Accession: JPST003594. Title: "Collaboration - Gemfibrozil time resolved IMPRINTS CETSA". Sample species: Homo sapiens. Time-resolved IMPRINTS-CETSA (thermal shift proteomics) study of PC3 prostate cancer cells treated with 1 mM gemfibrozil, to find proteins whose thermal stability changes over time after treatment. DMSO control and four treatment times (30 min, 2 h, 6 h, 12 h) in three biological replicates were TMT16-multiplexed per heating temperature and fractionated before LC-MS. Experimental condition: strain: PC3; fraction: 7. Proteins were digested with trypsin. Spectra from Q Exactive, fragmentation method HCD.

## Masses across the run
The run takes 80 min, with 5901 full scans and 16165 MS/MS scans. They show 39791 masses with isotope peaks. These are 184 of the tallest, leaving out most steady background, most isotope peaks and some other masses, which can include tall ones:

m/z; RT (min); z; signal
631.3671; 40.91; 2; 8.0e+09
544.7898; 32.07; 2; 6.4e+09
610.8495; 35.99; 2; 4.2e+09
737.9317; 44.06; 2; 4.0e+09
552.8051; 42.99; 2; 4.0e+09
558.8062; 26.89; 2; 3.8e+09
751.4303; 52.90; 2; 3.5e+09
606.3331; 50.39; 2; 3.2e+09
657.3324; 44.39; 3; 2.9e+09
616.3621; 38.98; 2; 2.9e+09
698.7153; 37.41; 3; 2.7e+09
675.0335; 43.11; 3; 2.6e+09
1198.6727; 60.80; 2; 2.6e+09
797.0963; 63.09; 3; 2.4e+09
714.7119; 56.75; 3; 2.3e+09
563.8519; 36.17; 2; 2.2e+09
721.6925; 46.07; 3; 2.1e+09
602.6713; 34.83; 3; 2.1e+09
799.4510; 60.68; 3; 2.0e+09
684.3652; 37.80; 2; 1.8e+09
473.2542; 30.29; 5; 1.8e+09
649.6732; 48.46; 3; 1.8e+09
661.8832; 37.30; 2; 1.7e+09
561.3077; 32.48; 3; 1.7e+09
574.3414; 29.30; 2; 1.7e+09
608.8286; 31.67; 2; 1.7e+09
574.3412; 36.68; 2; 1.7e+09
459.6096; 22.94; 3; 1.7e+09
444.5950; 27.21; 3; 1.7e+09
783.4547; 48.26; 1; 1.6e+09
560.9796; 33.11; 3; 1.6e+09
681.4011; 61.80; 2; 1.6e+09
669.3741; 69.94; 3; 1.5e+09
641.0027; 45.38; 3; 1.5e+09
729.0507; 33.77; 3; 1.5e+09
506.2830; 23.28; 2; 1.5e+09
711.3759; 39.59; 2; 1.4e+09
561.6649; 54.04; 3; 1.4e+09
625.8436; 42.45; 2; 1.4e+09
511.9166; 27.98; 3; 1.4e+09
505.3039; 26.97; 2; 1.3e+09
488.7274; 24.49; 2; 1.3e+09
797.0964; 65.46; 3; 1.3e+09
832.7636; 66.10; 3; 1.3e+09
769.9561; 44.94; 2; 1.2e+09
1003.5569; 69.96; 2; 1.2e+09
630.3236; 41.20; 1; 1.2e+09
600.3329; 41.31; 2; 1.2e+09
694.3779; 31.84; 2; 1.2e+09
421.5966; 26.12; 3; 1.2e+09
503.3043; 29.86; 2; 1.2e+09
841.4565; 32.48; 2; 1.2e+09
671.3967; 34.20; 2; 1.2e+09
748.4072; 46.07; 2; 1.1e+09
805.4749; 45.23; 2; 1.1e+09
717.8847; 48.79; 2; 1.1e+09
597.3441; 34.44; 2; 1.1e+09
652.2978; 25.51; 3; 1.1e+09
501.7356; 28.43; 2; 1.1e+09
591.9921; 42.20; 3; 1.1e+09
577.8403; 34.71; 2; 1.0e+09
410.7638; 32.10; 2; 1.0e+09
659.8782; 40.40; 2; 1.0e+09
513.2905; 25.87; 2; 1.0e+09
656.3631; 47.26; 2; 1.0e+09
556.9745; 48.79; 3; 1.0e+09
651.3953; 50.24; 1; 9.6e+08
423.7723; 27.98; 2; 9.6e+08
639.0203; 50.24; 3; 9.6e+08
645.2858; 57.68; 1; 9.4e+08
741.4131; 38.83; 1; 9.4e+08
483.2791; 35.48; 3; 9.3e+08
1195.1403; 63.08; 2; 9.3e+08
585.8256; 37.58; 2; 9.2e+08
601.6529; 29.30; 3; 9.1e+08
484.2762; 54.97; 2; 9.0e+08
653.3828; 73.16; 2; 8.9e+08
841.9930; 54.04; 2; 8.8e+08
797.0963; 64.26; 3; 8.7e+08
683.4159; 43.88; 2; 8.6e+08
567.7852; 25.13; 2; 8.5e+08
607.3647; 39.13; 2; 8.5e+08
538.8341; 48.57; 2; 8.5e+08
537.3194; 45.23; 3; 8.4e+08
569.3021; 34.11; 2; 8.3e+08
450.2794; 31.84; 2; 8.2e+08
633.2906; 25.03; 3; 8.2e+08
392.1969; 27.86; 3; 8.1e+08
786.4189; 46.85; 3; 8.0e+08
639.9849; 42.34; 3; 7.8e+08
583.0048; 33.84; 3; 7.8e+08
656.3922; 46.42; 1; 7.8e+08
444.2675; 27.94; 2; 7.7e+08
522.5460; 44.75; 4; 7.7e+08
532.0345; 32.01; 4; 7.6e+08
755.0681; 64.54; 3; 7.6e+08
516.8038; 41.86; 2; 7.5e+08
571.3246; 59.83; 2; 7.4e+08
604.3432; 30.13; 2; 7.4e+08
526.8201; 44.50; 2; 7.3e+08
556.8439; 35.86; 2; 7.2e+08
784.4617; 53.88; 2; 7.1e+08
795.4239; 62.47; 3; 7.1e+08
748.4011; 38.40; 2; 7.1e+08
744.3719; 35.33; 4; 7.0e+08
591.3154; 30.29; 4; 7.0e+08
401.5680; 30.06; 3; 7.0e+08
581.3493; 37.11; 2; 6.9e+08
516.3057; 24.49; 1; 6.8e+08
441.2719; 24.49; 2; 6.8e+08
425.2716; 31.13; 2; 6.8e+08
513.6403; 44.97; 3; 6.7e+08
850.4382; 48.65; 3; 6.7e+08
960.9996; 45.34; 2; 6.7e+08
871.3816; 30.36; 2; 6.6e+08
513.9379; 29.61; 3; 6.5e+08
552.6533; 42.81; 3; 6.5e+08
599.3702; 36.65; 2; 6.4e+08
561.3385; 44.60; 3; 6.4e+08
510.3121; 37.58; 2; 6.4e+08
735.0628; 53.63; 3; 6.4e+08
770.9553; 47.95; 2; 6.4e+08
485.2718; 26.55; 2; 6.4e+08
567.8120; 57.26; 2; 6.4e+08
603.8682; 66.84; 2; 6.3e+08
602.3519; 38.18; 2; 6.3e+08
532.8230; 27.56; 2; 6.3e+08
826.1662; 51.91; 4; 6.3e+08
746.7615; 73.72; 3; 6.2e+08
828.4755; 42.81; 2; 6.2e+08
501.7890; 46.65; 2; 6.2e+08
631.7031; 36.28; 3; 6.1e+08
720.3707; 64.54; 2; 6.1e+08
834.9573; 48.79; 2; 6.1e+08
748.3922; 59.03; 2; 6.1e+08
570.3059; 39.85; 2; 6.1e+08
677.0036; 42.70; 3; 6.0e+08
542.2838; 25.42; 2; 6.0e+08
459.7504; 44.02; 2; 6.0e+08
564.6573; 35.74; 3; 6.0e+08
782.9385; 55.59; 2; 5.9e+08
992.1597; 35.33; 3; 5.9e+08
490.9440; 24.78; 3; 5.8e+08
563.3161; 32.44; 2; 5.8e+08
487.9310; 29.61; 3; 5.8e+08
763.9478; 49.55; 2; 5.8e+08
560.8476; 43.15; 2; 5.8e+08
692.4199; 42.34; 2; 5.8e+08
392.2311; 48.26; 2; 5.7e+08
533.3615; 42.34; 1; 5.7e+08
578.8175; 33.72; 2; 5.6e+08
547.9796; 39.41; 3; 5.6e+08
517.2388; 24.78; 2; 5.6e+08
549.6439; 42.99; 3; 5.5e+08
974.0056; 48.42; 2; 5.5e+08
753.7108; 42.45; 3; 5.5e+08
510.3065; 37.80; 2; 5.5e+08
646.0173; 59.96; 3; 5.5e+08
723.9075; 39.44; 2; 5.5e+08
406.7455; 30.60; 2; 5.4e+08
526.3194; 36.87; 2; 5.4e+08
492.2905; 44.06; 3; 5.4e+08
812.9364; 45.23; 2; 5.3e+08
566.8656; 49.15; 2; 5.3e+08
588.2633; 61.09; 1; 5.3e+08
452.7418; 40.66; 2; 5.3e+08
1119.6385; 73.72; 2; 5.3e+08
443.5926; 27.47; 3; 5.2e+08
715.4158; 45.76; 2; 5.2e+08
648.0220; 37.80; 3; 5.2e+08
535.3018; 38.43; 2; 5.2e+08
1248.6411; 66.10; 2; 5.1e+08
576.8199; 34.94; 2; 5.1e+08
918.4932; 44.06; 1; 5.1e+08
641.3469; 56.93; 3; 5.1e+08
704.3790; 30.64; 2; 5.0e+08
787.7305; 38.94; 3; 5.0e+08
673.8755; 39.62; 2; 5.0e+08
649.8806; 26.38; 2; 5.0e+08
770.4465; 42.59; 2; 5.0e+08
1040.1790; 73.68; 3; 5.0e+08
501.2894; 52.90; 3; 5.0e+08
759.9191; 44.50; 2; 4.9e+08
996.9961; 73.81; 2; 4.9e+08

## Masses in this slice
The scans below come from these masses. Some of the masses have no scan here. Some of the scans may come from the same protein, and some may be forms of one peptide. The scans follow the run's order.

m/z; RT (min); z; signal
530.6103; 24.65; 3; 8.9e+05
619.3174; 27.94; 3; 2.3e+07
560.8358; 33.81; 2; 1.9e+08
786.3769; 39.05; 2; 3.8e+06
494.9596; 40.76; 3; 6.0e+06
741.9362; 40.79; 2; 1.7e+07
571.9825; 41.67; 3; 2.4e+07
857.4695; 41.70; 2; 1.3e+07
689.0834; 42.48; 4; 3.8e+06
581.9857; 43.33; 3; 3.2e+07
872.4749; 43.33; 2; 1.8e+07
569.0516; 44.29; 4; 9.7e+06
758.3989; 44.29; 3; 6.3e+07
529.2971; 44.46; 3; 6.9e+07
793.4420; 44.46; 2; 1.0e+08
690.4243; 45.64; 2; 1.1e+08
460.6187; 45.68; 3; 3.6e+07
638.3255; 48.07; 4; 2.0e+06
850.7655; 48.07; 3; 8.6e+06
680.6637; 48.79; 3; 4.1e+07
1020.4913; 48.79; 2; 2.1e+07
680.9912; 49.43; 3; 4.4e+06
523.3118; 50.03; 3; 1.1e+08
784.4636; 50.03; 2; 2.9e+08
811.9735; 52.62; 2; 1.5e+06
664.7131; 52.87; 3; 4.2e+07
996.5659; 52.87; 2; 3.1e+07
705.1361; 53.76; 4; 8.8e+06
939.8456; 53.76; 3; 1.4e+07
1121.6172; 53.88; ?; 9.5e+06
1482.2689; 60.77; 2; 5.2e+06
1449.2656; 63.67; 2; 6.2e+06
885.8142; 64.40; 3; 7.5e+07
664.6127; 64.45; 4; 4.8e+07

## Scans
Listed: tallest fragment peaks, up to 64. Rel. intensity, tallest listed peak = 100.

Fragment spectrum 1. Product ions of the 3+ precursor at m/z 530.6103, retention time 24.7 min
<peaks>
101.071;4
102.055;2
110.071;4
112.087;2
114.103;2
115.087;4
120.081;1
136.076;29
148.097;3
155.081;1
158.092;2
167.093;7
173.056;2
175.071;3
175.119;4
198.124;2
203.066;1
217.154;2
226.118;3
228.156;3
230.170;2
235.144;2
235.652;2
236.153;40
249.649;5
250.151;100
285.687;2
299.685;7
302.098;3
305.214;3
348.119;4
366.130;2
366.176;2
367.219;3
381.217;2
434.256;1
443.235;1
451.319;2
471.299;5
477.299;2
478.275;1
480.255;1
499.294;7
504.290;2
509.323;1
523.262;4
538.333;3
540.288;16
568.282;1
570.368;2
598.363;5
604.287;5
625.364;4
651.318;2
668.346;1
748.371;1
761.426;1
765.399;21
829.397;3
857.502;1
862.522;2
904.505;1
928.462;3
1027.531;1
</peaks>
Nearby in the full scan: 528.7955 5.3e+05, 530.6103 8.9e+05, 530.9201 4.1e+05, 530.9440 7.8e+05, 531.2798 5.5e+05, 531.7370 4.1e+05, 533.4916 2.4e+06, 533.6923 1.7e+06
Ions assigned: -
ID: unassigned

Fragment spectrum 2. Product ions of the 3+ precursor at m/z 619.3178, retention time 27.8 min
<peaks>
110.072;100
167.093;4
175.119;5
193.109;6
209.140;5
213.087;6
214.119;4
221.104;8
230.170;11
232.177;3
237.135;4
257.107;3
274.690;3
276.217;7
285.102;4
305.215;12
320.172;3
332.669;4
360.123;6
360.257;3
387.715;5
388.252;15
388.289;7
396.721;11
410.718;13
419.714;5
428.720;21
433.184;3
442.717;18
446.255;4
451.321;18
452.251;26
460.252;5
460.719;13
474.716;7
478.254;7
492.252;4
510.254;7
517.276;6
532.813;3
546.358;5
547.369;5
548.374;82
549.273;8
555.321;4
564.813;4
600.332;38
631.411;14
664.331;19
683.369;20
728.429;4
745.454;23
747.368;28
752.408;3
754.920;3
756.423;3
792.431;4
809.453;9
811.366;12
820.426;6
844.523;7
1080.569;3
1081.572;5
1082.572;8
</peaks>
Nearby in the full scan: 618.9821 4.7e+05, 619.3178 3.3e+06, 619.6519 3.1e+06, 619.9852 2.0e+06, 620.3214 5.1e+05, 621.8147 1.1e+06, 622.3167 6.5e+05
Ions assigned: 110.072: Imm-H; 548.374: y2; 745.454: y4-CH4SO; 451.321: y1; 631.411: y3-CH4SO; 811.366: b4; 305.215: cleaved tag; 396.721: y4-NH3++; 809.453: y4; 474.716: b5++; 844.523: y5-CH4SO; 446.255: y5-NH3++; 792.431: y4-NH3; 274.690: y2++
ID: [TMTpro]-MPDM[Dioxidation]HVNM[Oxidation]PK[TMTpro] - weak, 45%; [TMTpro]-M[Dioxidation]PDMHVNM[Oxidation]PK[TMTpro] - weak, 45%
Positional isomers that this scan does not fully resolve.
Source protein: Neuroblast differentiation-associated protein AHNAK (AHNAK, Q09666)

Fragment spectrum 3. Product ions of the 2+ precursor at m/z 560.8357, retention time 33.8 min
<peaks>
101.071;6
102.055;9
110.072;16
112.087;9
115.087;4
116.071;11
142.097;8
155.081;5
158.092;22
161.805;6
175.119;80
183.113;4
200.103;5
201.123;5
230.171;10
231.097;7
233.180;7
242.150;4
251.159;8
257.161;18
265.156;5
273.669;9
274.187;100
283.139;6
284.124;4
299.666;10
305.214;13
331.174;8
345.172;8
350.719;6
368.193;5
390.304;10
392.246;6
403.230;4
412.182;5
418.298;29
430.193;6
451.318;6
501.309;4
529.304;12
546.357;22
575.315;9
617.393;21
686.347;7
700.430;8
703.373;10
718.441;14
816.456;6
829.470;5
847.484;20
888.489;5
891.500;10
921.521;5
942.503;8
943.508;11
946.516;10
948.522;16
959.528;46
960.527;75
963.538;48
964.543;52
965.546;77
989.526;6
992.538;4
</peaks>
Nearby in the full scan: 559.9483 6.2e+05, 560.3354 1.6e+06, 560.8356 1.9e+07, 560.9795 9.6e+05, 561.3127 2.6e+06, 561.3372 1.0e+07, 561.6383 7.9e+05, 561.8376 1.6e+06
Ions assigned: 274.187: y2; 175.119: y1; 418.298: b1; 158.092: y1-NH3; 546.357: b2; 617.393: b3; 847.484: b5; 257.161: y2-NH3; 718.441: b4; 305.214: cleaved tag; 390.304: a1; 703.373: y6; 112.087: Imm-R-NH3; 102.055: Imm-E; 575.315: y5; 700.430: b4-H2O; 686.347: y6-NH3; 101.071: Imm-Q; 430.193: int. QATE; 829.470: b5-H2O; 403.230: y3
ID: [TMTpro]-LQATEVR - very strong, 99%
Source protein: Multifunctional methyltransferase subunit TRM112-like protein (TRMT112, Q9UI30)

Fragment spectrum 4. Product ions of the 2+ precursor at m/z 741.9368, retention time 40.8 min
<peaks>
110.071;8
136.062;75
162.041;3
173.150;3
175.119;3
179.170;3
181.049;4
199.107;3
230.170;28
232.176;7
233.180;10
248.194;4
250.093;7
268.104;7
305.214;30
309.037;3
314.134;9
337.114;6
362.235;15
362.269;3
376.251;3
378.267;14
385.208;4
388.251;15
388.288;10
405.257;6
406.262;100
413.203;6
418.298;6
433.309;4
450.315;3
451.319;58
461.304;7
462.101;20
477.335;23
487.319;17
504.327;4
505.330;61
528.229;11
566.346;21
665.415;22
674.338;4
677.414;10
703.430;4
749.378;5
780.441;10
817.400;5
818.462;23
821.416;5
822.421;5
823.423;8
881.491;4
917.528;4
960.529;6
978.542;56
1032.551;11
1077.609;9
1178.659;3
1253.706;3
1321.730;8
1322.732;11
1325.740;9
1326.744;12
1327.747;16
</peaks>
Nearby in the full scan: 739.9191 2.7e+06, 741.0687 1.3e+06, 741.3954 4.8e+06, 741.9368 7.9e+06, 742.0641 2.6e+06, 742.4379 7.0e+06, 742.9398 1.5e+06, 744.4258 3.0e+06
Ions assigned: 406.262: b1; 505.330: b2; 451.319: y1; 978.542: y6; 305.214: cleaved tag; 818.462: b5; 477.335: a2; 665.415: y3; 566.346: y2; 487.319: b2-H2O; 378.267: a1; 528.229: int. PTDVD; 1032.551: b7; 780.441: y4; 314.134: int. PTD; 1077.609: y7; 960.529: y6-H2O; 413.203: int. VPTD; 881.491: y5; 433.309: y1-H2O; 917.528: b6; 703.430: b4; 199.107: int. PT
ID: [TMTpro]-TVPTDVDK[TMTpro] - very strong, 99%
Source protein: Inorganic pyrophosphatase (PPA1, Q15181)

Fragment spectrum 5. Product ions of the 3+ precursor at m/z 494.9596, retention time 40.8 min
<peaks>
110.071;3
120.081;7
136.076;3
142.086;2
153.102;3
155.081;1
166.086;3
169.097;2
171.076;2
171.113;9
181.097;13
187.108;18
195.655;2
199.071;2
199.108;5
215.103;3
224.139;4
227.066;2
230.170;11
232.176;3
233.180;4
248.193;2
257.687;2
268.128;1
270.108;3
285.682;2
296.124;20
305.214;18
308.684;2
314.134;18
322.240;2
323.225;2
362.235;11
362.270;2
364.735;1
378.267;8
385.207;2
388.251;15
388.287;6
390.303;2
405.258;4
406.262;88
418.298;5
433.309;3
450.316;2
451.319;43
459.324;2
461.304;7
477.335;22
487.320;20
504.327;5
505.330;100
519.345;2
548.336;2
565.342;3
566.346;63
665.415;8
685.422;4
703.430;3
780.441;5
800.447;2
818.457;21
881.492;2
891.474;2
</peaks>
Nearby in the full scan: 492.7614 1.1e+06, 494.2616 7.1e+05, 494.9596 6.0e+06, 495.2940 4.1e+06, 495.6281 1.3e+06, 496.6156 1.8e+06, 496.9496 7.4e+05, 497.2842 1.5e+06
The same neutral mass as scan 4, in a different charge state and at about the same time. The peaks in common include that scan's b2, b4, b5, y1, y2, y3, y4 and y5.
Ions assigned: 505.330: b2; 406.262: b1; 566.346: y2; 451.319: y1; 477.335: a2; 818.457: b5; 296.124: int. PTD-H2O; 487.320: b2-H2O; 305.214: cleaved tag; 314.134: int. PTD; 187.108: int. DV-CO; 181.097: int. PT-H2O; 171.113: int. PT-CO; 665.415: y3; 378.267: a1; 780.441: y4; 199.108: int. PT; 685.422: b4-H2O; 703.430: b4; 215.103: int. DV; 433.309: y1-H2O; 548.336: y2-H2O; 800.447: b5-H2O; 881.492: y5
ID: [TMTpro]-TVPTDVDK[TMTpro] - very strong, 99%
Source protein: Inorganic pyrophosphatase (PPA1, Q15181)

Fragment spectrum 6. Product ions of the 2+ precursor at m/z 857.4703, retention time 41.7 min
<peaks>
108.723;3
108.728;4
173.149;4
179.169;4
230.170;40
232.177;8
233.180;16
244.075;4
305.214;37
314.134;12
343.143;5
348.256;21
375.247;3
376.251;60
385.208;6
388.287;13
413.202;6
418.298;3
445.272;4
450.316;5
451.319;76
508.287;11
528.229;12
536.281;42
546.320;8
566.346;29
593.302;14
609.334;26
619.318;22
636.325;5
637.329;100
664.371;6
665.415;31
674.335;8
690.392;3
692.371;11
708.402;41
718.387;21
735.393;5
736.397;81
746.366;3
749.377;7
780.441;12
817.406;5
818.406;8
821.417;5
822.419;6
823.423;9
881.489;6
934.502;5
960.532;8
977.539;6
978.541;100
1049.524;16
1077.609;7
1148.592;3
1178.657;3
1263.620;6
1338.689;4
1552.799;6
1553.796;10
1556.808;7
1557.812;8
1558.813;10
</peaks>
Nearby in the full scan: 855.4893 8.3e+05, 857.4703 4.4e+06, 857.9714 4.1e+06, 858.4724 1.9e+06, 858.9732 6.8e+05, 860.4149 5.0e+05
Compared with scan 4, this peptide measures about 231.07 Da heavier. The peaks in common include that scan's y1, y2, y3, y4, y5, y6 and y7. Shifted by that mass: scan 4's b1 to 637.329 (b3 here), b2 to 736.397 (b4 here), b4 to 934.502 (b6 here), b5 to 1049.524 (b7 here), b6 to 1148.592 (b8 here).
Ions assigned: 637.329: b3; 978.541: y6; 736.397: b4; 451.319: y1; 376.251: b1; 536.281: b2; 708.402: a4; 305.214: cleaved tag; 665.415: y3; 566.346: y2; 609.334: a3; 619.318: b3-H2O; 718.387: b4-H2O; 348.256: a1; 1049.524: b7; 528.229: int. PTDVD; 780.441: y4; 314.134: int. PTD; 508.287: a2; 960.532: y6-H2O; 1077.609: y7; 413.202: int. VPTD; 1263.620: b9; 881.489: y5; 934.502: b6; 1338.689: y9; 1148.592: b8; 1178.657: y8
ID: [TMTpro]-AC[Carbamidomethyl]TVPTDVDK[TMTpro] - very strong, 99%
Source protein: Inorganic pyrophosphatase (PPA1, Q15181)

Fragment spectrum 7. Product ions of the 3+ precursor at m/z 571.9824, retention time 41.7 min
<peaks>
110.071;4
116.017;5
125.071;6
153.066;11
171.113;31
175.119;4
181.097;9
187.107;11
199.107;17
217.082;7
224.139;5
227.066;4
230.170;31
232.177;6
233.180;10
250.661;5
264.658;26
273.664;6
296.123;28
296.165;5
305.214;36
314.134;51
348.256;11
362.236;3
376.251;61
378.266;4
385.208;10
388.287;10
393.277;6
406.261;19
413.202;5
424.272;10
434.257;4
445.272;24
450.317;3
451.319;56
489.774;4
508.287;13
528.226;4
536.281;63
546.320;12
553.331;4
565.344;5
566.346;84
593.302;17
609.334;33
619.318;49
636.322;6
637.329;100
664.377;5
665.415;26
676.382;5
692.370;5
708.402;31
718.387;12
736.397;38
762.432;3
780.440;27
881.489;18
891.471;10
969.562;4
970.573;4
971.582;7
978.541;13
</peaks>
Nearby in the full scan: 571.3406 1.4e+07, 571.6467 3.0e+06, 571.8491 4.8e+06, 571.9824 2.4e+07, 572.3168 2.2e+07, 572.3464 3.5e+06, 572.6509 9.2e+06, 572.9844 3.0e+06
The same neutral mass as scan 6, at another charge and at about the same time. Recurring here: scan 6's b3, b4, y1, y2, y3, y4, y5 and y6.
Ions assigned: 637.329: b3; 566.346: y2; 536.281: b2; 376.251: b1; 451.319: y1; 314.134: int. PTD; 619.318: b3-H2O; 736.397: b4; 305.214: cleaved tag; 609.334: a3; 171.113: int. PT-CO; 708.402: a4; 296.123: int. PTD-H2O; 780.440: y4; 665.415: y3; 881.489: y5; 199.107: int. PT; 978.541: y6; 508.287: a2; 718.387: b4-H2O; 348.256: a1; 181.097: int. PT-H2O; 217.082: int. TD; 413.202: int. VPTD; 489.774: y6++; 528.226: int. PTDVD; 762.432: y4-H2O
ID: [TMTpro]-AC[Carbamidomethyl]TVPTDVDK[TMTpro] - very strong, 99%
Source protein: Inorganic pyrophosphatase (PPA1, Q15181)

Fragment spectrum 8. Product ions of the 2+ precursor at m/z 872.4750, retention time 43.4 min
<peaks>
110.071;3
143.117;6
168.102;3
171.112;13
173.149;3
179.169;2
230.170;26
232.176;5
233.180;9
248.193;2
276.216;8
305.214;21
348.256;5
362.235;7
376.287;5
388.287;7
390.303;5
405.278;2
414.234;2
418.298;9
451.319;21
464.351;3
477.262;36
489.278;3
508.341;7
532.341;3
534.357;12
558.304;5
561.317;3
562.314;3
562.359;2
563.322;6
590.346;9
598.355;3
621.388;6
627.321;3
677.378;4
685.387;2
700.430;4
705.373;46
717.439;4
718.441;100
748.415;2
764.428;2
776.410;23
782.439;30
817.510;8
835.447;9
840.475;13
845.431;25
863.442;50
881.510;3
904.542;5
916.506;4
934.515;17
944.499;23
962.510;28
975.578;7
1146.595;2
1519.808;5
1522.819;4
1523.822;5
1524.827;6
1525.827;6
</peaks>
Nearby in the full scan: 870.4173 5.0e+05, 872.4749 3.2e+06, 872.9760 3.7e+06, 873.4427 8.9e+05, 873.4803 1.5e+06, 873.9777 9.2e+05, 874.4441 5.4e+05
Ions assigned: 718.441: y4-CH4SO; 863.442: b6; 705.373: b4; 477.262: b2; 782.439: y4; 962.510: b7; 845.431: b6-H2O; 944.499: b7-H2O; 776.410: b5; 451.319: y1; 305.214: cleaved tag; 934.515: a7; 840.475: precursor-CH4SO++; 534.357: y2-CH4SO; 835.447: a6; 590.346: b3; 817.510: y5-CH4SO; 362.235: b1; 975.578: y7-CH4SO; 621.388: y3-CH4SO; 904.542: y6-CH4SO; 677.378: a4; 598.355: y2; 881.510: y5; 748.415: a5; 685.387: y3; 764.428: y4-H2O; 1146.595: b9
ID: [TMTpro]-GDLDASVPSM[Oxidation]K[TMTpro] - very strong, 99%
Source protein: Neuroblast differentiation-associated protein AHNAK (AHNAK, Q09666)

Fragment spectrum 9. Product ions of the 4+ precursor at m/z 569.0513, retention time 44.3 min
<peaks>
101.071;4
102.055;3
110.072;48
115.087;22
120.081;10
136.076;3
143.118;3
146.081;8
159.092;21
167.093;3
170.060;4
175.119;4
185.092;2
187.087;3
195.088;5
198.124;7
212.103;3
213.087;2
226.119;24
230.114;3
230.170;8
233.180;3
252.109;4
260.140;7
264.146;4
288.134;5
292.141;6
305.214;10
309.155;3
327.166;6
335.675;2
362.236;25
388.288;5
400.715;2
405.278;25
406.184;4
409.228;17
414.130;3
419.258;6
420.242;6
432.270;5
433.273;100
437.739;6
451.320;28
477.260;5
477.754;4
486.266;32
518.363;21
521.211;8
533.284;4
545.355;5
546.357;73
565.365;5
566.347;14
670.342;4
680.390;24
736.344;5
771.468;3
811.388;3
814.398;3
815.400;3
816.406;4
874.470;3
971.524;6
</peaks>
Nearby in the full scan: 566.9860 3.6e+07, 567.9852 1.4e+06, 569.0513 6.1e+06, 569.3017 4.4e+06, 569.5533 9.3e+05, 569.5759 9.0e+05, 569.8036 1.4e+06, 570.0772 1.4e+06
Ions assigned: 433.273: b2; 546.357: b3; 110.072: Imm-H; 486.266: y6++; 451.320: y1; 405.278: a2; 362.236: b1; 680.390: y3; 226.119: int. PQ; 159.092: Imm-W; 518.363: a3; 409.228: y4++; 566.347: y2; 305.214: cleaved tag; 521.211: int. PGHND; 260.140: int. TW-CO; 198.124: int. PQ-CO; 327.166: int. PQT; 437.739: y5++; 971.524: y6; 292.141: int. PGH; 288.134: int. TW; 195.088: int. GH; 477.260: y6-H2O++; 477.754: y6-NH3++; 406.184: int. PGHN; 101.071: Imm-Q; 252.109: int. HN; 874.470: y5; 309.155: int. PQT-H2O; 212.103: int. QT-H2O; 167.093: int. GH-CO; 102.055: Imm-E; 230.114: int. QT; 771.468: b5; 213.087: int. DP; 185.092: int. DP-CO; 400.715: y4-NH3++
ID: [TMTpro]-GAIPQTWEDPGHNDK[TMTpro] - very strong, 99%
Source protein: Inorganic pyrophosphatase (PPA1, Q15181)

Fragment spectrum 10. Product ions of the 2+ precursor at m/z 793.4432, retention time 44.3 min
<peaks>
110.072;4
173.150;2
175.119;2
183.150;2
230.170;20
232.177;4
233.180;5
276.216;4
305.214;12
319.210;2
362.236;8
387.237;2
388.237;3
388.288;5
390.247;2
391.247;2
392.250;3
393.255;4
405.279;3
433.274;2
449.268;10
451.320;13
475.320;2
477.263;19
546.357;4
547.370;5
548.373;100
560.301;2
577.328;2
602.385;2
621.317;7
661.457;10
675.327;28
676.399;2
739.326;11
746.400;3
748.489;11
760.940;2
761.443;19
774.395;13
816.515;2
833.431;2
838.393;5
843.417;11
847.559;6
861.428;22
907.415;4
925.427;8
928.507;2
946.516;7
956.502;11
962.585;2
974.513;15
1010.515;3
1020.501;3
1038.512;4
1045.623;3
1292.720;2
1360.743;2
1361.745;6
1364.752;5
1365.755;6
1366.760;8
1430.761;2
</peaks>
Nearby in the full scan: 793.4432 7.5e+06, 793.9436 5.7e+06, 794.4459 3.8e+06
Ions assigned: 548.373: y2; 675.327: b4-CH4SO; 861.428: b6-CH4SO; 761.443: precursor-CH4SO++; 477.263: b2; 974.513: b7-CH4SO; 451.320: y1; 774.395: b5-CH4SO; 305.214: cleaved tag; 748.489: y4; 739.326: b4; 449.268: a2; 661.457: y3; 925.427: b6; 362.236: b1; 847.559: y5; 838.393: b5; 1038.512: b7; 907.415: b6-H2O; 1020.501: b7-H2O; 1010.515: a7; 1045.623: y7-CH4SO; 560.301: b3-CH4SO; 962.585: y6
ID: [TMTpro]-GDM[Oxidation]DVSLPK[TMTpro] - very strong, 99%
Source protein: Neuroblast differentiation-associated protein AHNAK (AHNAK, Q09666)

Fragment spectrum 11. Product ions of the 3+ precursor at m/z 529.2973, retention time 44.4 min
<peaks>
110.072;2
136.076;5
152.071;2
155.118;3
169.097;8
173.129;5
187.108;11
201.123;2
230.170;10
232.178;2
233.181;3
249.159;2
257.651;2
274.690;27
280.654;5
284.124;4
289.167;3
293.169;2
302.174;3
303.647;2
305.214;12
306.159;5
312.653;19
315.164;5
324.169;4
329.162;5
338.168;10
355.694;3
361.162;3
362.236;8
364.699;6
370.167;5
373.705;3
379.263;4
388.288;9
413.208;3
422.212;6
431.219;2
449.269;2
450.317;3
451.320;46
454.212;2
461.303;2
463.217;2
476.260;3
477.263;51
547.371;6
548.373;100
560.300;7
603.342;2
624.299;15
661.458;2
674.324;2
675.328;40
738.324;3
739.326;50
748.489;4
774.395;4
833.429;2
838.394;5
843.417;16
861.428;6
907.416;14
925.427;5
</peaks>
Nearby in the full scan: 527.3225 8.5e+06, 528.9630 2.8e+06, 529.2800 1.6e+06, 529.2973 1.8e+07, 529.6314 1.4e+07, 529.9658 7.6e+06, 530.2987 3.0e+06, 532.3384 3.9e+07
Same neutral mass as scan 10, at another charge and at about the same time. The peaks in common include that scan's b2, b4, b5, b6, y1, y2, y3 and y4.
Ions assigned: 548.373: y2; 477.263: b2; 739.326: b4; 451.320: y1; 675.328: b4-CH4SO; 274.690: y2++; 624.299: b3; 907.416: b6-H2O; 305.214: cleaved tag; 187.108: int. VS; 169.097: int. VS-H2O; 362.236: b1; 560.300: b3-CH4SO; 861.428: b6-CH4SO; 173.129: int. SL-CO; 925.427: b6; 838.394: b5; 774.395: b5-CH4SO; 748.489: y4; 449.269: a2; 661.458: y3; 201.123: int. SL
ID: [TMTpro]-GDM[Oxidation]DVSLPK[TMTpro] - very strong, 99%
Source protein: Neuroblast differentiation-associated protein AHNAK (AHNAK, Q09666)

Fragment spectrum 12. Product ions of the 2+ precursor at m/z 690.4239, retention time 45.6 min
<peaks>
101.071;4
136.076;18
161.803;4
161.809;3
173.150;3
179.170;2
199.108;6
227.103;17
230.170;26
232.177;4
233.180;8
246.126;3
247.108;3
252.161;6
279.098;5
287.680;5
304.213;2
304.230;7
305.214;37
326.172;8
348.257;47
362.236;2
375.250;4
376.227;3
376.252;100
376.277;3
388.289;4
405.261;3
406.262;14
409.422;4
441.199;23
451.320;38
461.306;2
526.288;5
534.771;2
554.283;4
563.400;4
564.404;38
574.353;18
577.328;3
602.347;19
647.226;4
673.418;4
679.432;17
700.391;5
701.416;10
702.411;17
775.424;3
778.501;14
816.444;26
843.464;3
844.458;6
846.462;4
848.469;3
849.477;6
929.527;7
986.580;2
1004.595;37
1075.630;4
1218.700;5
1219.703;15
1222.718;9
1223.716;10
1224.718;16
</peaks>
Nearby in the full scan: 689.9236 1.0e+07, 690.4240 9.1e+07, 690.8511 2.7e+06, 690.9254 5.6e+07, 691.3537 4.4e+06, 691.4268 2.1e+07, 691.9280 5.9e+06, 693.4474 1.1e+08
Ions assigned: 376.252: b1; 348.257: a1; 564.404: y2; 451.320: y1; 305.214: cleaved tag; 1004.595: y6; 816.444: b5; 441.199: int. PEVD; 602.347: b3; 574.353: a3; 227.103: int. PE; 679.432: y3; 778.501: y4; 701.416: b4; 326.172: int. PEV; 929.527: b6; 199.108: int. PE-CO; 554.283: int. PEVDI; 673.418: a4; 986.580: y6-H2O
ID: [TMTpro]-APEVDIK[TMTpro] - very strong, 98%
Source protein: Neuroblast differentiation-associated protein AHNAK (AHNAK, Q09666)

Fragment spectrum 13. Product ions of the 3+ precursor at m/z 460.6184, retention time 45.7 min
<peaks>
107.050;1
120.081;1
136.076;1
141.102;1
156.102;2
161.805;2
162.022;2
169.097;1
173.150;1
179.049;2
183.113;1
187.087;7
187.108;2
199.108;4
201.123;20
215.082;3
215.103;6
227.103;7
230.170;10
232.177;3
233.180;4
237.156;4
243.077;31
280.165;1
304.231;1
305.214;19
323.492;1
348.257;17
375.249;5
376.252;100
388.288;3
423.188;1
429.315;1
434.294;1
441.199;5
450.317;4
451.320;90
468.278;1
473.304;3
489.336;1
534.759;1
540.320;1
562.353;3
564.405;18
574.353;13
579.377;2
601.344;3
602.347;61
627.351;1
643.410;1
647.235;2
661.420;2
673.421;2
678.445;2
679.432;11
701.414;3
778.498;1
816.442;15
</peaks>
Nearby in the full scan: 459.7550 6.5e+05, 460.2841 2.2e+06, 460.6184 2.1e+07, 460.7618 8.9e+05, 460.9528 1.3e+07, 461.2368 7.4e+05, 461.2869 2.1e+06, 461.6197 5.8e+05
The same neutral mass as scan 12, in a different charge state and at about the same time. Recurring here: scan 12's b1, b3, b4, b5, y1, y2, y3 and y4.
Ions assigned: 376.252: b1; 451.320: y1; 602.347: b3; 305.214: cleaved tag; 564.405: y2; 348.257: a1; 816.442: b5; 574.353: a3; 679.432: y3; 227.103: int. PE; 215.103: int. VD; 441.199: int. PEVD; 199.108: int. PE-CO; 473.304: b2; 701.414: b4; 187.108: int. VD-CO; 673.421: a4; 661.420: y3-H2O; 434.294: y1-NH3; 778.498: y4
ID: [TMTpro]-APEVDIK[TMTpro] - very strong, 99%
Source protein: Neuroblast differentiation-associated protein AHNAK (AHNAK, Q09666)

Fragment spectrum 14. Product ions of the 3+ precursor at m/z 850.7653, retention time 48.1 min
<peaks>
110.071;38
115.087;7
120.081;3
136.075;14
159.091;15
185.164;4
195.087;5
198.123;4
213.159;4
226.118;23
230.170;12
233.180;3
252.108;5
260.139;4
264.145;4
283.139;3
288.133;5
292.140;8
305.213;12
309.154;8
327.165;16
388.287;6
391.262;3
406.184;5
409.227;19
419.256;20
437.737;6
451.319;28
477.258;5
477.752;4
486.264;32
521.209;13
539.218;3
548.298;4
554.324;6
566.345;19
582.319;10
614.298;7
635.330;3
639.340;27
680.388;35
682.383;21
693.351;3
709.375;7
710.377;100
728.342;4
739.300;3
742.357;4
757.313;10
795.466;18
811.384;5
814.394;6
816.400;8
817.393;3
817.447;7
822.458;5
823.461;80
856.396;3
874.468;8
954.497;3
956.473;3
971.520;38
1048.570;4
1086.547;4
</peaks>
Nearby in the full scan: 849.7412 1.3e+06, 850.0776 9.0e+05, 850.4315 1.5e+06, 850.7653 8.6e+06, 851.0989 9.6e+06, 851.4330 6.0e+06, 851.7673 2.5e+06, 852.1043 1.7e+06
Against scan 9, this peptide measures about 277.10 Da heavier. The peaks in common include that scan's y1, y2, y3, y4++, y5, y5++, y6 and y6++. Shifted by that mass: that scan's b1 to 639.340 (b3 here), b2 to 710.377 (b4 here), b3 to 823.461 (b5 here), b5 to 1048.570 (b7 here).
Ions assigned: 710.377: b4; 823.461: b5; 110.071: Imm-H; 971.520: y6; 680.388: y3; 486.264: y6++; 451.319: y1; 639.340: b3; 226.118: int. PQ; 682.383: a4; 419.256: b1; 409.227: y4++; 566.345: y2; 795.466: a5; 327.165: int. PQT; 159.091: Imm-W; 136.075: Imm-Y; 521.209: int. PGHND; 305.213: cleaved tag; 582.319: b2; 757.313: int. PQTWED; 309.154: int. PQT-H2O; 292.140: int. PGH; 874.468: y5; 817.447: y4; 554.324: a2; 437.737: y5++; 195.087: int. GH; 406.184: int. PGHN; 288.133: int. TW; 477.258: y6-H2O++; 252.108: int. HN; 477.752: y6-NH3++; 198.123: int. PQ-CO; 1086.547: y7; 1048.570: b7; 260.139: int. TW-CO; 954.497: y6-NH3; 956.473: y14++; 693.351: b4-NH3; 391.262: a1
ID: [TMTpro]-NYGAIPQTWEDPGHNDK[TMTpro] - very strong, 99%
Source protein: Inorganic pyrophosphatase (PPA1, Q15181)

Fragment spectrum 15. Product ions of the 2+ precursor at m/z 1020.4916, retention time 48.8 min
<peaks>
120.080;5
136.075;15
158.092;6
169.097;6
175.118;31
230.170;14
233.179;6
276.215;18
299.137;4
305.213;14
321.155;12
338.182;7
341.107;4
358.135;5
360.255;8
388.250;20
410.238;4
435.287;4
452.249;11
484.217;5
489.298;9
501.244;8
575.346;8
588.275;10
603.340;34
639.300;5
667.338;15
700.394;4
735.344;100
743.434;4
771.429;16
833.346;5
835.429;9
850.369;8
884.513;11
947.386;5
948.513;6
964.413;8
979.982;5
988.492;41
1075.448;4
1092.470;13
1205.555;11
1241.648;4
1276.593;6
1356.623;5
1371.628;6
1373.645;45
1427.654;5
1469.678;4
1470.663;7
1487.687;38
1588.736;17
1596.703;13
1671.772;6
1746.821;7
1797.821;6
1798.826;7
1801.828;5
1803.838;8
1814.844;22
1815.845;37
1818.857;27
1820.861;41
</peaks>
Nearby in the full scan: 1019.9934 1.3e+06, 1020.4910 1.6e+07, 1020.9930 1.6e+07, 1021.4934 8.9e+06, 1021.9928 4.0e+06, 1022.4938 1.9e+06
Ions assigned: 735.344: y5; 1373.645: y11; 988.492: precursor-CH4SO++; 1487.687: y12; 603.340: b3-CH4SO; 175.118: y1; 1588.736: y13; 771.429: b5-CH4SO; 667.338: b3; 136.075: Imm-Y; 305.213: cleaved tag; 1092.470: y8; 321.155: y2-NH3; 884.513: b6-CH4SO; 452.249: b1; 1205.555: y9; 588.275: y4; 489.298: b2-CH4SO; 835.429: b5; 964.413: y7; 501.244: y3; 850.369: y6; 1470.663: y12-NH3; 338.182: y2; 1276.593: y10; 948.513: b6; 169.097: int. PA; 158.092: y1-NH3; 947.386: y7-NH3; 833.346: y6-NH3; 1356.623: y11-NH3; 484.217: y3-NH3; 120.080: Imm-F; 358.135: int. QND; 1075.448: y8-NH3; 1241.648: b9-CH4SO; 700.394: b4-CH4SO; 410.238: int. PAIQ; 1469.678: y12-H2O
ID: [TMTpro]-M[Oxidation]TNPAIQNDFSYYR - very strong, 99%
Source protein: CYFIP-related Rac1 interactor B (CYRIB, Q9NUQ9)

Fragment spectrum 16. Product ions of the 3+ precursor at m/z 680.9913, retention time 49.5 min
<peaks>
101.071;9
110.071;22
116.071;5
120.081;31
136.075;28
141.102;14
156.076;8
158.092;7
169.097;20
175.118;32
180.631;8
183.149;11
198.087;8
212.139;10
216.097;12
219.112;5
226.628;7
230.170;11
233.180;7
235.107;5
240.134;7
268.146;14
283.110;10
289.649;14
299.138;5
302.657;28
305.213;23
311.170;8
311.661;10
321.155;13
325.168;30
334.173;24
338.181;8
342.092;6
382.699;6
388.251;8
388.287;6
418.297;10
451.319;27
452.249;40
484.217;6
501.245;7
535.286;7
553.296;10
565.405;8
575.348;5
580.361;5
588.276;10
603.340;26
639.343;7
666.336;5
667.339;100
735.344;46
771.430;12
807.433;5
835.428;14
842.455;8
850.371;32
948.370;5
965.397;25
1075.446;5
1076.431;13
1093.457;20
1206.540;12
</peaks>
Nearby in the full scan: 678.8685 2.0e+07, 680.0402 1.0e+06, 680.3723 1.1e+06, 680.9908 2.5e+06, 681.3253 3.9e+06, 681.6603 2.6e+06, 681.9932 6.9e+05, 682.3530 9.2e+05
Compared with scan 15, the neutral mass is about 0.98 Da heavier. The peaks in common include scan 15's b3, b5, y1, y2, y3, y4, y5 and y6. Shifted by that mass: that scan's y7 to 965.397, y8 to 1093.457, y9 to 1206.540.
Ions assigned: 667.339: b3; 735.344: y5; 452.249: b1; 850.371: y6; 175.118: y1; 120.081: Imm-F; 136.075: Imm-Y; 603.340: b3-CH4SO; 965.397: y7; 305.213: cleaved tag; 1093.457: y8; 169.097: int. PA; 835.428: b5; 141.102: int. PA-CO; 1076.431: y8-NH3; 321.155: y2-NH3; 771.430: b5-CH4SO; 1206.540: y9; 216.097: int. TN; 588.276: y4; 553.296: b2; 101.071: Imm-Q; 338.181: y2; 198.087: int. TN-H2O; 535.286: b2-H2O; 501.245: y3; 158.092: y1-NH3; 639.343: a3; 484.217: y3-NH3; 235.107: int. FS; 807.433: a5; 1075.446: y8-H2O; 948.370: y7-NH3
ID: [TMTpro]-M[Oxidation]TNPAIQN[Deamidated]DFSYYR - very strong, 99%
Source protein: CYFIP-related Rac1 interactor B (CYRIB, Q9NUQ9)

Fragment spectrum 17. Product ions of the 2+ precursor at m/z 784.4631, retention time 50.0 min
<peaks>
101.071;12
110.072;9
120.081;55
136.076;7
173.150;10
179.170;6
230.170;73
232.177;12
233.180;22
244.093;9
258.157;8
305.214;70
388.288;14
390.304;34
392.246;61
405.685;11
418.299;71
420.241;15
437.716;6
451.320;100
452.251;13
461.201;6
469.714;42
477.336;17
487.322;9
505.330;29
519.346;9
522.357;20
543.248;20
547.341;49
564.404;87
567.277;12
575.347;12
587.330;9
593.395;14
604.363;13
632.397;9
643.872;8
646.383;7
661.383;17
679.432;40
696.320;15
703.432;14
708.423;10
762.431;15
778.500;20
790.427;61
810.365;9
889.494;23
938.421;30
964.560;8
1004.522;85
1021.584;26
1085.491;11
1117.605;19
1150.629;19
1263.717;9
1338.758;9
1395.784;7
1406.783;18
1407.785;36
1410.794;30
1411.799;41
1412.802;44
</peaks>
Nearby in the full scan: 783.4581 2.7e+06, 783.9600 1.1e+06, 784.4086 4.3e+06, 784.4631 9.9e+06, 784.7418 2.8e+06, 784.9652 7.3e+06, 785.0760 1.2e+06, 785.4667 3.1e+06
Ions assigned: 451.320: y1; 564.404: y2; 1004.522: b7; 418.299: b1; 305.214: cleaved tag; 790.427: b5; 547.341: b2; 679.432: y3; 390.304: a1; 1021.584: y7; 889.494: b6; 778.500: y4; 1150.629: y8; 1117.605: b8; 661.383: b4; 762.431: a5; 604.363: b3; 519.346: a2; 244.093: int. EGG; 964.560: y6
ID: [TMTpro]-LEGGEVDLK[TMTpro] - very strong, 99%
Source protein: Neuroblast differentiation-associated protein AHNAK (AHNAK, Q09666)

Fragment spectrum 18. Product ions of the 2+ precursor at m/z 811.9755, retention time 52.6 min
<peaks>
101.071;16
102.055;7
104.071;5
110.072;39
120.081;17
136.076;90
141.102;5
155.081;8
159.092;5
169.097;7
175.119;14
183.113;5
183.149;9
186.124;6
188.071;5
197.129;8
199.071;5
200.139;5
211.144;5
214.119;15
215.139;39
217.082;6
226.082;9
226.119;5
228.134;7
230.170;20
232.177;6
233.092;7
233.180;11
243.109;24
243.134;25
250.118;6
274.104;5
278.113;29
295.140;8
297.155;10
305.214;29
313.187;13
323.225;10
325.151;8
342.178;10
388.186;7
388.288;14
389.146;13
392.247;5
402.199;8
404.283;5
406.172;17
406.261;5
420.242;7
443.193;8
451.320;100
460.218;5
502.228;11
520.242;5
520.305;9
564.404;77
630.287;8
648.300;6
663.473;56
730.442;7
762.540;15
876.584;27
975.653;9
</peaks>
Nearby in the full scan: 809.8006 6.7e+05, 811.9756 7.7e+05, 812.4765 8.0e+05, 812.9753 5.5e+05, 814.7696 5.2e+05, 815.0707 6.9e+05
Ions assigned: 451.320: y1; 136.076: Imm-Y; 564.404: y2; 663.473: y3; 215.139: a2; 305.214: cleaved tag; 278.113: int. YN; 876.584: y5; 243.134: b2; 243.109: int. NQ; 406.172: int. YNQ; 101.071: Imm-Q; 762.540: y4; 214.119: int. VN; 313.187: int. VNV; 502.228: b4-H2O; 342.178: int. NQV; 975.653: y6; 630.287: b5-H2O; 102.055: a1; 228.134: int. QV; 388.186: b3-H2O; 648.300: b5; 250.118: int. YN-CO; 186.124: int. VN-CO; 520.242: b4; 200.139: int. QV-CO
ID: EIYNQVNVVLK[TMTpro] - very strong, 99%
Source protein: CYFIP-related Rac1 interactor B (CYRIB, Q9NUQ9)

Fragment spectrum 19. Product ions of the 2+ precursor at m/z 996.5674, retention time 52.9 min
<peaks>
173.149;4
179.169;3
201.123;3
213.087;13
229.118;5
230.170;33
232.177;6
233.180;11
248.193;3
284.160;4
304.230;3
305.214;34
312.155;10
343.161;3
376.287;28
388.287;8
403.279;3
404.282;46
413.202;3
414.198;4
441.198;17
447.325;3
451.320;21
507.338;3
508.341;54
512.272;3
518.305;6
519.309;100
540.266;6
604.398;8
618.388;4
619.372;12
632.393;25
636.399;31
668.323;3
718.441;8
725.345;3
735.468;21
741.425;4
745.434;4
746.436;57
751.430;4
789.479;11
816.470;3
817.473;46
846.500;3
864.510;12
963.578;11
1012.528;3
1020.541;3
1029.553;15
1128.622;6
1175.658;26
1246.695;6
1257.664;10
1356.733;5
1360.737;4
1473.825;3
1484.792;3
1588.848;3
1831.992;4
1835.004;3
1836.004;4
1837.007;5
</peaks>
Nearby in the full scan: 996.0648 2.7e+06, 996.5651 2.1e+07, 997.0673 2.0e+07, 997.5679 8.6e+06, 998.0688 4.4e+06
Ions assigned: 519.309: b2; 746.436: b4; 508.341: y2; 817.473: b5; 404.282: b1; 305.214: cleaved tag; 636.399: y3; 376.287: a1; 1175.658: y8; 632.393: b3; 451.320: y1; 735.468: y4; 441.198: int. PDVE; 1029.553: b7; 213.087: int. PD; 864.510: y5; 619.372: y3-NH3; 963.578: y6; 789.479: a5; 312.155: int. PDV; 1257.664: b9; 718.441: y4-NH3; 604.398: a3; 1246.695: y9; 540.266: int. PDVEV; 1128.622: b8; 1356.733: b10; 229.118: int. DI; 618.388: y3-H2O; 1360.737: y10; 414.198: int. DINA; 343.161: int. DIN; 668.323: int. PDVEVQ; 201.123: int. DI-CO; 1012.528: b7-NH3; 1588.848: y12; 846.500: y5-H2O; 1473.825: y11; 1484.792: b11
ID: [TMTpro]-VDINAPDVEVQGK[TMTpro] - very strong, 99%
Source protein: Neuroblast differentiation-associated protein AHNAK (AHNAK, Q09666)

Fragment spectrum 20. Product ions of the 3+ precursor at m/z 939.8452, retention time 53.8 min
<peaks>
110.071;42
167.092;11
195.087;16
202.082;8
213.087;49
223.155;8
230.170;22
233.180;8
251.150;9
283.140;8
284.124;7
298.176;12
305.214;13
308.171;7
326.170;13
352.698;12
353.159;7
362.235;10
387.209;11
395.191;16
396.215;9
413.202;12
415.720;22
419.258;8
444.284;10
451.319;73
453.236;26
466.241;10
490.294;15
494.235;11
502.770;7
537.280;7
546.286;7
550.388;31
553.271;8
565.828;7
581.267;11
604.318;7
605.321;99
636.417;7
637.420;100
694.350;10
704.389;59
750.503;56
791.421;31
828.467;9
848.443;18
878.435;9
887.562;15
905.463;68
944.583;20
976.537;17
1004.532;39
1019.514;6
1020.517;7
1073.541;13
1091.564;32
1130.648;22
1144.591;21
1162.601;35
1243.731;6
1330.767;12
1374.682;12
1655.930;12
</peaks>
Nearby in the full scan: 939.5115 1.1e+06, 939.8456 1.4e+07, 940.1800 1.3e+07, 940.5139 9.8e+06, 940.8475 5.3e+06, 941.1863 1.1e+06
Ions assigned: 637.420: y3; 605.321: b4; 451.319: y1; 905.463: b8; 704.389: b5; 750.503: y4; 213.087: int. PD; 110.071: Imm-H; 1004.532: b9; 1162.601: b11; 1091.564: b10; 791.421: b6; 550.388: y2; 1130.648: y8; 1144.591: b11-H2O; 944.583: y6; 848.443: b7; 976.537: y17-H2O++; 195.087: int. GH; 490.294: b3; 887.562: y5; 326.170: int. PDI; 305.214: cleaved tag; 1330.767: y10; 1374.682: b13; 413.202: int. PDIS; 1655.930: y13; 167.092: int. GH-CO; 362.235: b1; 444.284: y5++; 251.150: int. HL; 828.467: y13++; 419.258: b2; 223.155: int. HL-CO; 202.082: int. SGG; 308.171: int. GHL; 284.124: int. APD; 565.828: y8++; 1243.731: y9
ID: [TMTpro]-GGADVSGGVSAPDISLGEGHLSVK[TMTpro] - very strong, 99%
Source protein: Neuroblast differentiation-associated protein AHNAK (AHNAK, Q09666)

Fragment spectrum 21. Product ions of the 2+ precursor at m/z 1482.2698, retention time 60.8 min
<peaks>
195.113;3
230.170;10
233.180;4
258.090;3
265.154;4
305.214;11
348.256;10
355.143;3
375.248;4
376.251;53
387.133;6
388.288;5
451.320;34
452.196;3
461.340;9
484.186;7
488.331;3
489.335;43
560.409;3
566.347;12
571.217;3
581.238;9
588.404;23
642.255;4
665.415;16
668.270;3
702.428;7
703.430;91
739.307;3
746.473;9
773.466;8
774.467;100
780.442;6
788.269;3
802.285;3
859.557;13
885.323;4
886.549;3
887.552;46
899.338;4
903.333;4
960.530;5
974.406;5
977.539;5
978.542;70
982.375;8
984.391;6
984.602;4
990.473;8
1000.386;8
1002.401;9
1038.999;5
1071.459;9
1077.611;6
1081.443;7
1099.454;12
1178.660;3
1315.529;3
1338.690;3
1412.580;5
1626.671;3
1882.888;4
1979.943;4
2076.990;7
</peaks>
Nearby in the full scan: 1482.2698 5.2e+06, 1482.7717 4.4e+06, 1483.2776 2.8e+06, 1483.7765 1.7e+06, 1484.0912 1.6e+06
Compared with scan 6, this peptide measures about 1249.60 Da heavier. Shared peaks include scan 6's y1, y2, y3, y4, y6, y7, y8 and y9.
Ions assigned: 774.467: b5; 703.430: b4; 978.542: y6; 376.251: b1; 887.552: b6; 489.335: b2; 451.320: y1; 588.404: b3; 665.415: y3; 859.557: a6; 566.347: y2; 305.214: cleaved tag; 348.256: a1; 461.340: a2; 581.238: int. PPPC[Carbamidomethyl]E; 746.473: a5; 990.473: y15++; 484.186: int. PPC[Carbamidomethyl]E; 2076.990: y16; 780.442: y4; 1077.611: y7; 387.133: int. PC[Carbamidomethyl]E; 1038.999: y16++; 960.530: y6-H2O; 1979.943: y15; 1882.888: y14; 642.255: int. PPC[Carbamidomethyl]ESA; 984.602: b7; 668.270: int. PPPC[Carbamidomethyl]ES; 452.196: int. PPPC[Carbamidomethyl]; 195.113: int. PP; 1178.660: y8; 571.217: int. PPC[Carbamidomethyl]ES; 258.090: int. PC[Carbamidomethyl]; 1338.690: y9; 560.409: a3; 355.143: int. PPC[Carbamidomethyl]
ID: [TMTpro]-AIVDALPPPC[Carbamidomethyl]ESAC[Carbamidomethyl]TVPTDVDK[TMTpro] - very strong, 99%
Source protein: Inorganic pyrophosphatase (PPA1, Q15181)

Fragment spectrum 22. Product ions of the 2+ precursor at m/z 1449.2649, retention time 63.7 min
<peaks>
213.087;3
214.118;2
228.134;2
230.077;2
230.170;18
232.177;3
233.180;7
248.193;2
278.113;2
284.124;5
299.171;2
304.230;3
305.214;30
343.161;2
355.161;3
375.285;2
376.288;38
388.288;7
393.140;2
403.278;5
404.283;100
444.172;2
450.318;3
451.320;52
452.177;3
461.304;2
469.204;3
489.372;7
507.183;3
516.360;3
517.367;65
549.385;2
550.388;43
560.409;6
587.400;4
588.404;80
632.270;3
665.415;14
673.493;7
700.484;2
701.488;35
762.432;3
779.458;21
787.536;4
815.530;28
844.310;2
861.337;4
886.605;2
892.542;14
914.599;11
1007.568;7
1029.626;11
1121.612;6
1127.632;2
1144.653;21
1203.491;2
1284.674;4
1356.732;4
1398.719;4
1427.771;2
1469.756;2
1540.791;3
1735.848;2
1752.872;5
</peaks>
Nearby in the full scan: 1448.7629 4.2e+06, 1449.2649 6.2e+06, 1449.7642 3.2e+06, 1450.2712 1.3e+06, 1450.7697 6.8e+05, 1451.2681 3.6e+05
Ions assigned: 404.283: b1; 588.404: b3; 517.367: b2; 451.320: y1; 550.388: y2; 376.288: a1; 701.488: b4; 305.214: cleaved tag; 815.530: b5; 779.458: y4; 1144.653: b8; 665.415: y3; 892.542: y5; 1029.626: b7; 914.599: b6; 673.493: a4; 489.372: a2; 1007.568: y6; 1121.612: y7; 560.409: a3; 1752.872: y13; 284.124: int. PDA; 1284.674: y8; 1356.732: b10; 787.536: a5; 1398.719: y9; 213.087: int. DP; 355.161: int. PDAA; 469.204: int. PDAAN; 507.183: int. NYND; 1540.791: y11; 762.432: y4-NH3; 632.270: int. PDAANY; 278.113: int. NY; 444.172: int. NVDD; 299.171: int. AIN; 393.140: int. YND; 228.134: int. IN; 1469.756: y10; 230.077: int. ND; 214.118: int. NV; 1127.632: b8-NH3; 343.161: int. NDI; 1735.848: y13-NH3; 886.605: a6; 1427.771: b11
ID: [TMTpro]-VIAINVDDPDAANYNDINDVK[TMTpro] with an M+1 precursor - very strong, 99%
Source protein: Inorganic pyrophosphatase (PPA1, Q15181)

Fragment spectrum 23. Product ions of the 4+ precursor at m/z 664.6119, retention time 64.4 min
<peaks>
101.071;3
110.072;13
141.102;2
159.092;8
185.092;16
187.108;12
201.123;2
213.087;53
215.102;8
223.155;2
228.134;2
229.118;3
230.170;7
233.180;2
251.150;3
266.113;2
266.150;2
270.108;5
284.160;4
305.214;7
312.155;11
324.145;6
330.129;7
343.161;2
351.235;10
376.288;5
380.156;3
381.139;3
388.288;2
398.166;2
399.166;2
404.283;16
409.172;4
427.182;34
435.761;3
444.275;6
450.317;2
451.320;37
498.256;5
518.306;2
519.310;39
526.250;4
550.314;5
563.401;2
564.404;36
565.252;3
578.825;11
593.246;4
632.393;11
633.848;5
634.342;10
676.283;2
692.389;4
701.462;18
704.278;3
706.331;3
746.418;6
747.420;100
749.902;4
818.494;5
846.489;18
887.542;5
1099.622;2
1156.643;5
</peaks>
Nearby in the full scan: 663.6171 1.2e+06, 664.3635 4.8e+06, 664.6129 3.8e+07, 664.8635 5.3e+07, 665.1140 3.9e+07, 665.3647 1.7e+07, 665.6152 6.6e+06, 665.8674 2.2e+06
Ions assigned: 747.420: b4; 213.087: int. PD; 519.310: b2; 451.320: y1; 564.404: y2; 427.182: int. DVPD; 701.462: y3; 846.489: b5; 185.092: int. PD-CO; 404.283: b1; 110.072: Imm-H; 187.108: int. DV-CO; 578.825: y7++; 632.393: b3; 312.155: int. DVP; 634.342: y8-NH3++; 351.235: y3++; 159.092: Imm-W; 215.102: int. DV; 330.129: int. DVD; 305.214: cleaved tag; 324.145: int. WH; 444.275: y4++; 887.542: y4; 376.288: a1; 550.314: y6++; 1156.643: y7; 270.108: int. GPD; 818.494: a5; 633.848: y8-H2O++; 692.389: y9++; 526.250: int. PDVDV; 749.902: y10++; 251.150: int. HL; 101.071: Imm-Q; 229.118: int. DI; 435.761: y4-NH3++; 1099.622: y6; 399.166: int. PDW; 398.166: int. QGPD; 223.155: int. HL-CO; 228.134: int. VQ; 343.161: int. DVQ; 201.123: int. DI-CO
ID: [TMTpro]-VDIDVPDVDVQGPDWHLK[TMTpro] - very strong, 99%
Source protein: Neuroblast differentiation-associated protein AHNAK (AHNAK, Q09666)

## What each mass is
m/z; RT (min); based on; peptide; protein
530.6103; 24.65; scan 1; unknown; -
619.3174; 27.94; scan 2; [TMTpro]-MPDM[Dioxidation]HVNM[Oxidation]PK[TMTpro] (site uncertain); AHNAK
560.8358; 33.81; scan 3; [TMTpro]-LQATEVR; TRMT112
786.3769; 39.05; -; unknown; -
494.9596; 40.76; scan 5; [TMTpro]-TVPTDVDK[TMTpro]; PPA1
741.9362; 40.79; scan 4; [TMTpro]-TVPTDVDK[TMTpro]; PPA1
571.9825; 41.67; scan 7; [TMTpro]-AC[Carbamidomethyl]TVPTDVDK[TMTpro]; PPA1
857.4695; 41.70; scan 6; [TMTpro]-AC[Carbamidomethyl]TVPTDVDK[TMTpro]; PPA1
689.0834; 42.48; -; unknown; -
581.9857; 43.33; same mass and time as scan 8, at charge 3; [TMTpro]-GDLDASVPSM[Oxidation]K[TMTpro]; AHNAK
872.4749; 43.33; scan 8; [TMTpro]-GDLDASVPSM[Oxidation]K[TMTpro]; AHNAK
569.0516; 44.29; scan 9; [TMTpro]-GAIPQTWEDPGHNDK[TMTpro]; PPA1
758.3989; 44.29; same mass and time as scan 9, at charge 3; [TMTpro]-GAIPQTWEDPGHNDK[TMTpro]; PPA1
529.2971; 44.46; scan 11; [TMTpro]-GDM[Oxidation]DVSLPK[TMTpro]; AHNAK
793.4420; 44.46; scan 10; [TMTpro]-GDM[Oxidation]DVSLPK[TMTpro]; AHNAK
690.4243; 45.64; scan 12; [TMTpro]-APEVDIK[TMTpro]; AHNAK
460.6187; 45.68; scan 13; [TMTpro]-APEVDIK[TMTpro]; AHNAK
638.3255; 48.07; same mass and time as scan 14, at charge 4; [TMTpro]-NYGAIPQTWEDPGHNDK[TMTpro]; PPA1
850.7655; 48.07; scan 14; [TMTpro]-NYGAIPQTWEDPGHNDK[TMTpro]; PPA1
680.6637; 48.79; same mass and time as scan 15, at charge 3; [TMTpro]-M[Oxidation]TNPAIQNDFSYYR; CYRIB
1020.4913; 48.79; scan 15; [TMTpro]-M[Oxidation]TNPAIQNDFSYYR; CYRIB
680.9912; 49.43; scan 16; [TMTpro]-M[Oxidation]TNPAIQN[Deamidated]DFSYYR; CYRIB
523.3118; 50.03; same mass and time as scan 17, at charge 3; [TMTpro]-LEGGEVDLK[TMTpro]; AHNAK
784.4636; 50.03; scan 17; [TMTpro]-LEGGEVDLK[TMTpro]; AHNAK
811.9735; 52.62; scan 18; EIYNQVNVVLK[TMTpro]; CYRIB
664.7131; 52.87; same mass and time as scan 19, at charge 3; [TMTpro]-VDINAPDVEVQGK[TMTpro]; AHNAK
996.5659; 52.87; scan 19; [TMTpro]-VDINAPDVEVQGK[TMTpro]; AHNAK
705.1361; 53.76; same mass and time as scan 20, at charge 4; [TMTpro]-GGADVSGGVSAPDISLGEGHLSVK[TMTpro]; AHNAK
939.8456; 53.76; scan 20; [TMTpro]-GGADVSGGVSAPDISLGEGHLSVK[TMTpro]; AHNAK
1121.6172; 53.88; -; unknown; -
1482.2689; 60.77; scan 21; [TMTpro]-AIVDALPPPC[Carbamidomethyl]ESAC[Carbamidomethyl]TVPTDVDK[TMTpro]; PPA1
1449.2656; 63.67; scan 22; [TMTpro]-VIAINVDDPDAANYNDINDVK[TMTpro] with an M+1 precursor; PPA1
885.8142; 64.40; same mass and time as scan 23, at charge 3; [TMTpro]-VDIDVPDVDVQGPDWHLK[TMTpro]; AHNAK
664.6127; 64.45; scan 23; [TMTpro]-VDIDVPDVDVQGPDWHLK[TMTpro]; AHNAK

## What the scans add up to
- Scans 2, 8, 10, 11, 12, 13, 17, 19, 20 and 23: 8 peptides of Neuroblast differentiation-associated protein AHNAK (AHNAK, Q09666). These scans cover residues 3107-3115, 3283-3292, 3385-3397, 4032-4038, 4170-4187, 4937-4945, 5313-5323 and 5568-5591 of its 5890 residues.
- Scans 4, 5, 6, 7, 9, 14, 21 and 22: 6 peptides of Inorganic pyrophosphatase (PPA1, Q15181). These scans cover residues 93-109, 156-176 and 261-282 of its 289 residues.
- Scans 15, 16 and 18: 2 peptides of CYFIP-related Rac1 interactor B (CYRIB, Q9NUQ9). These scans cover residues 34-44 and 147-160 of its 324 residues.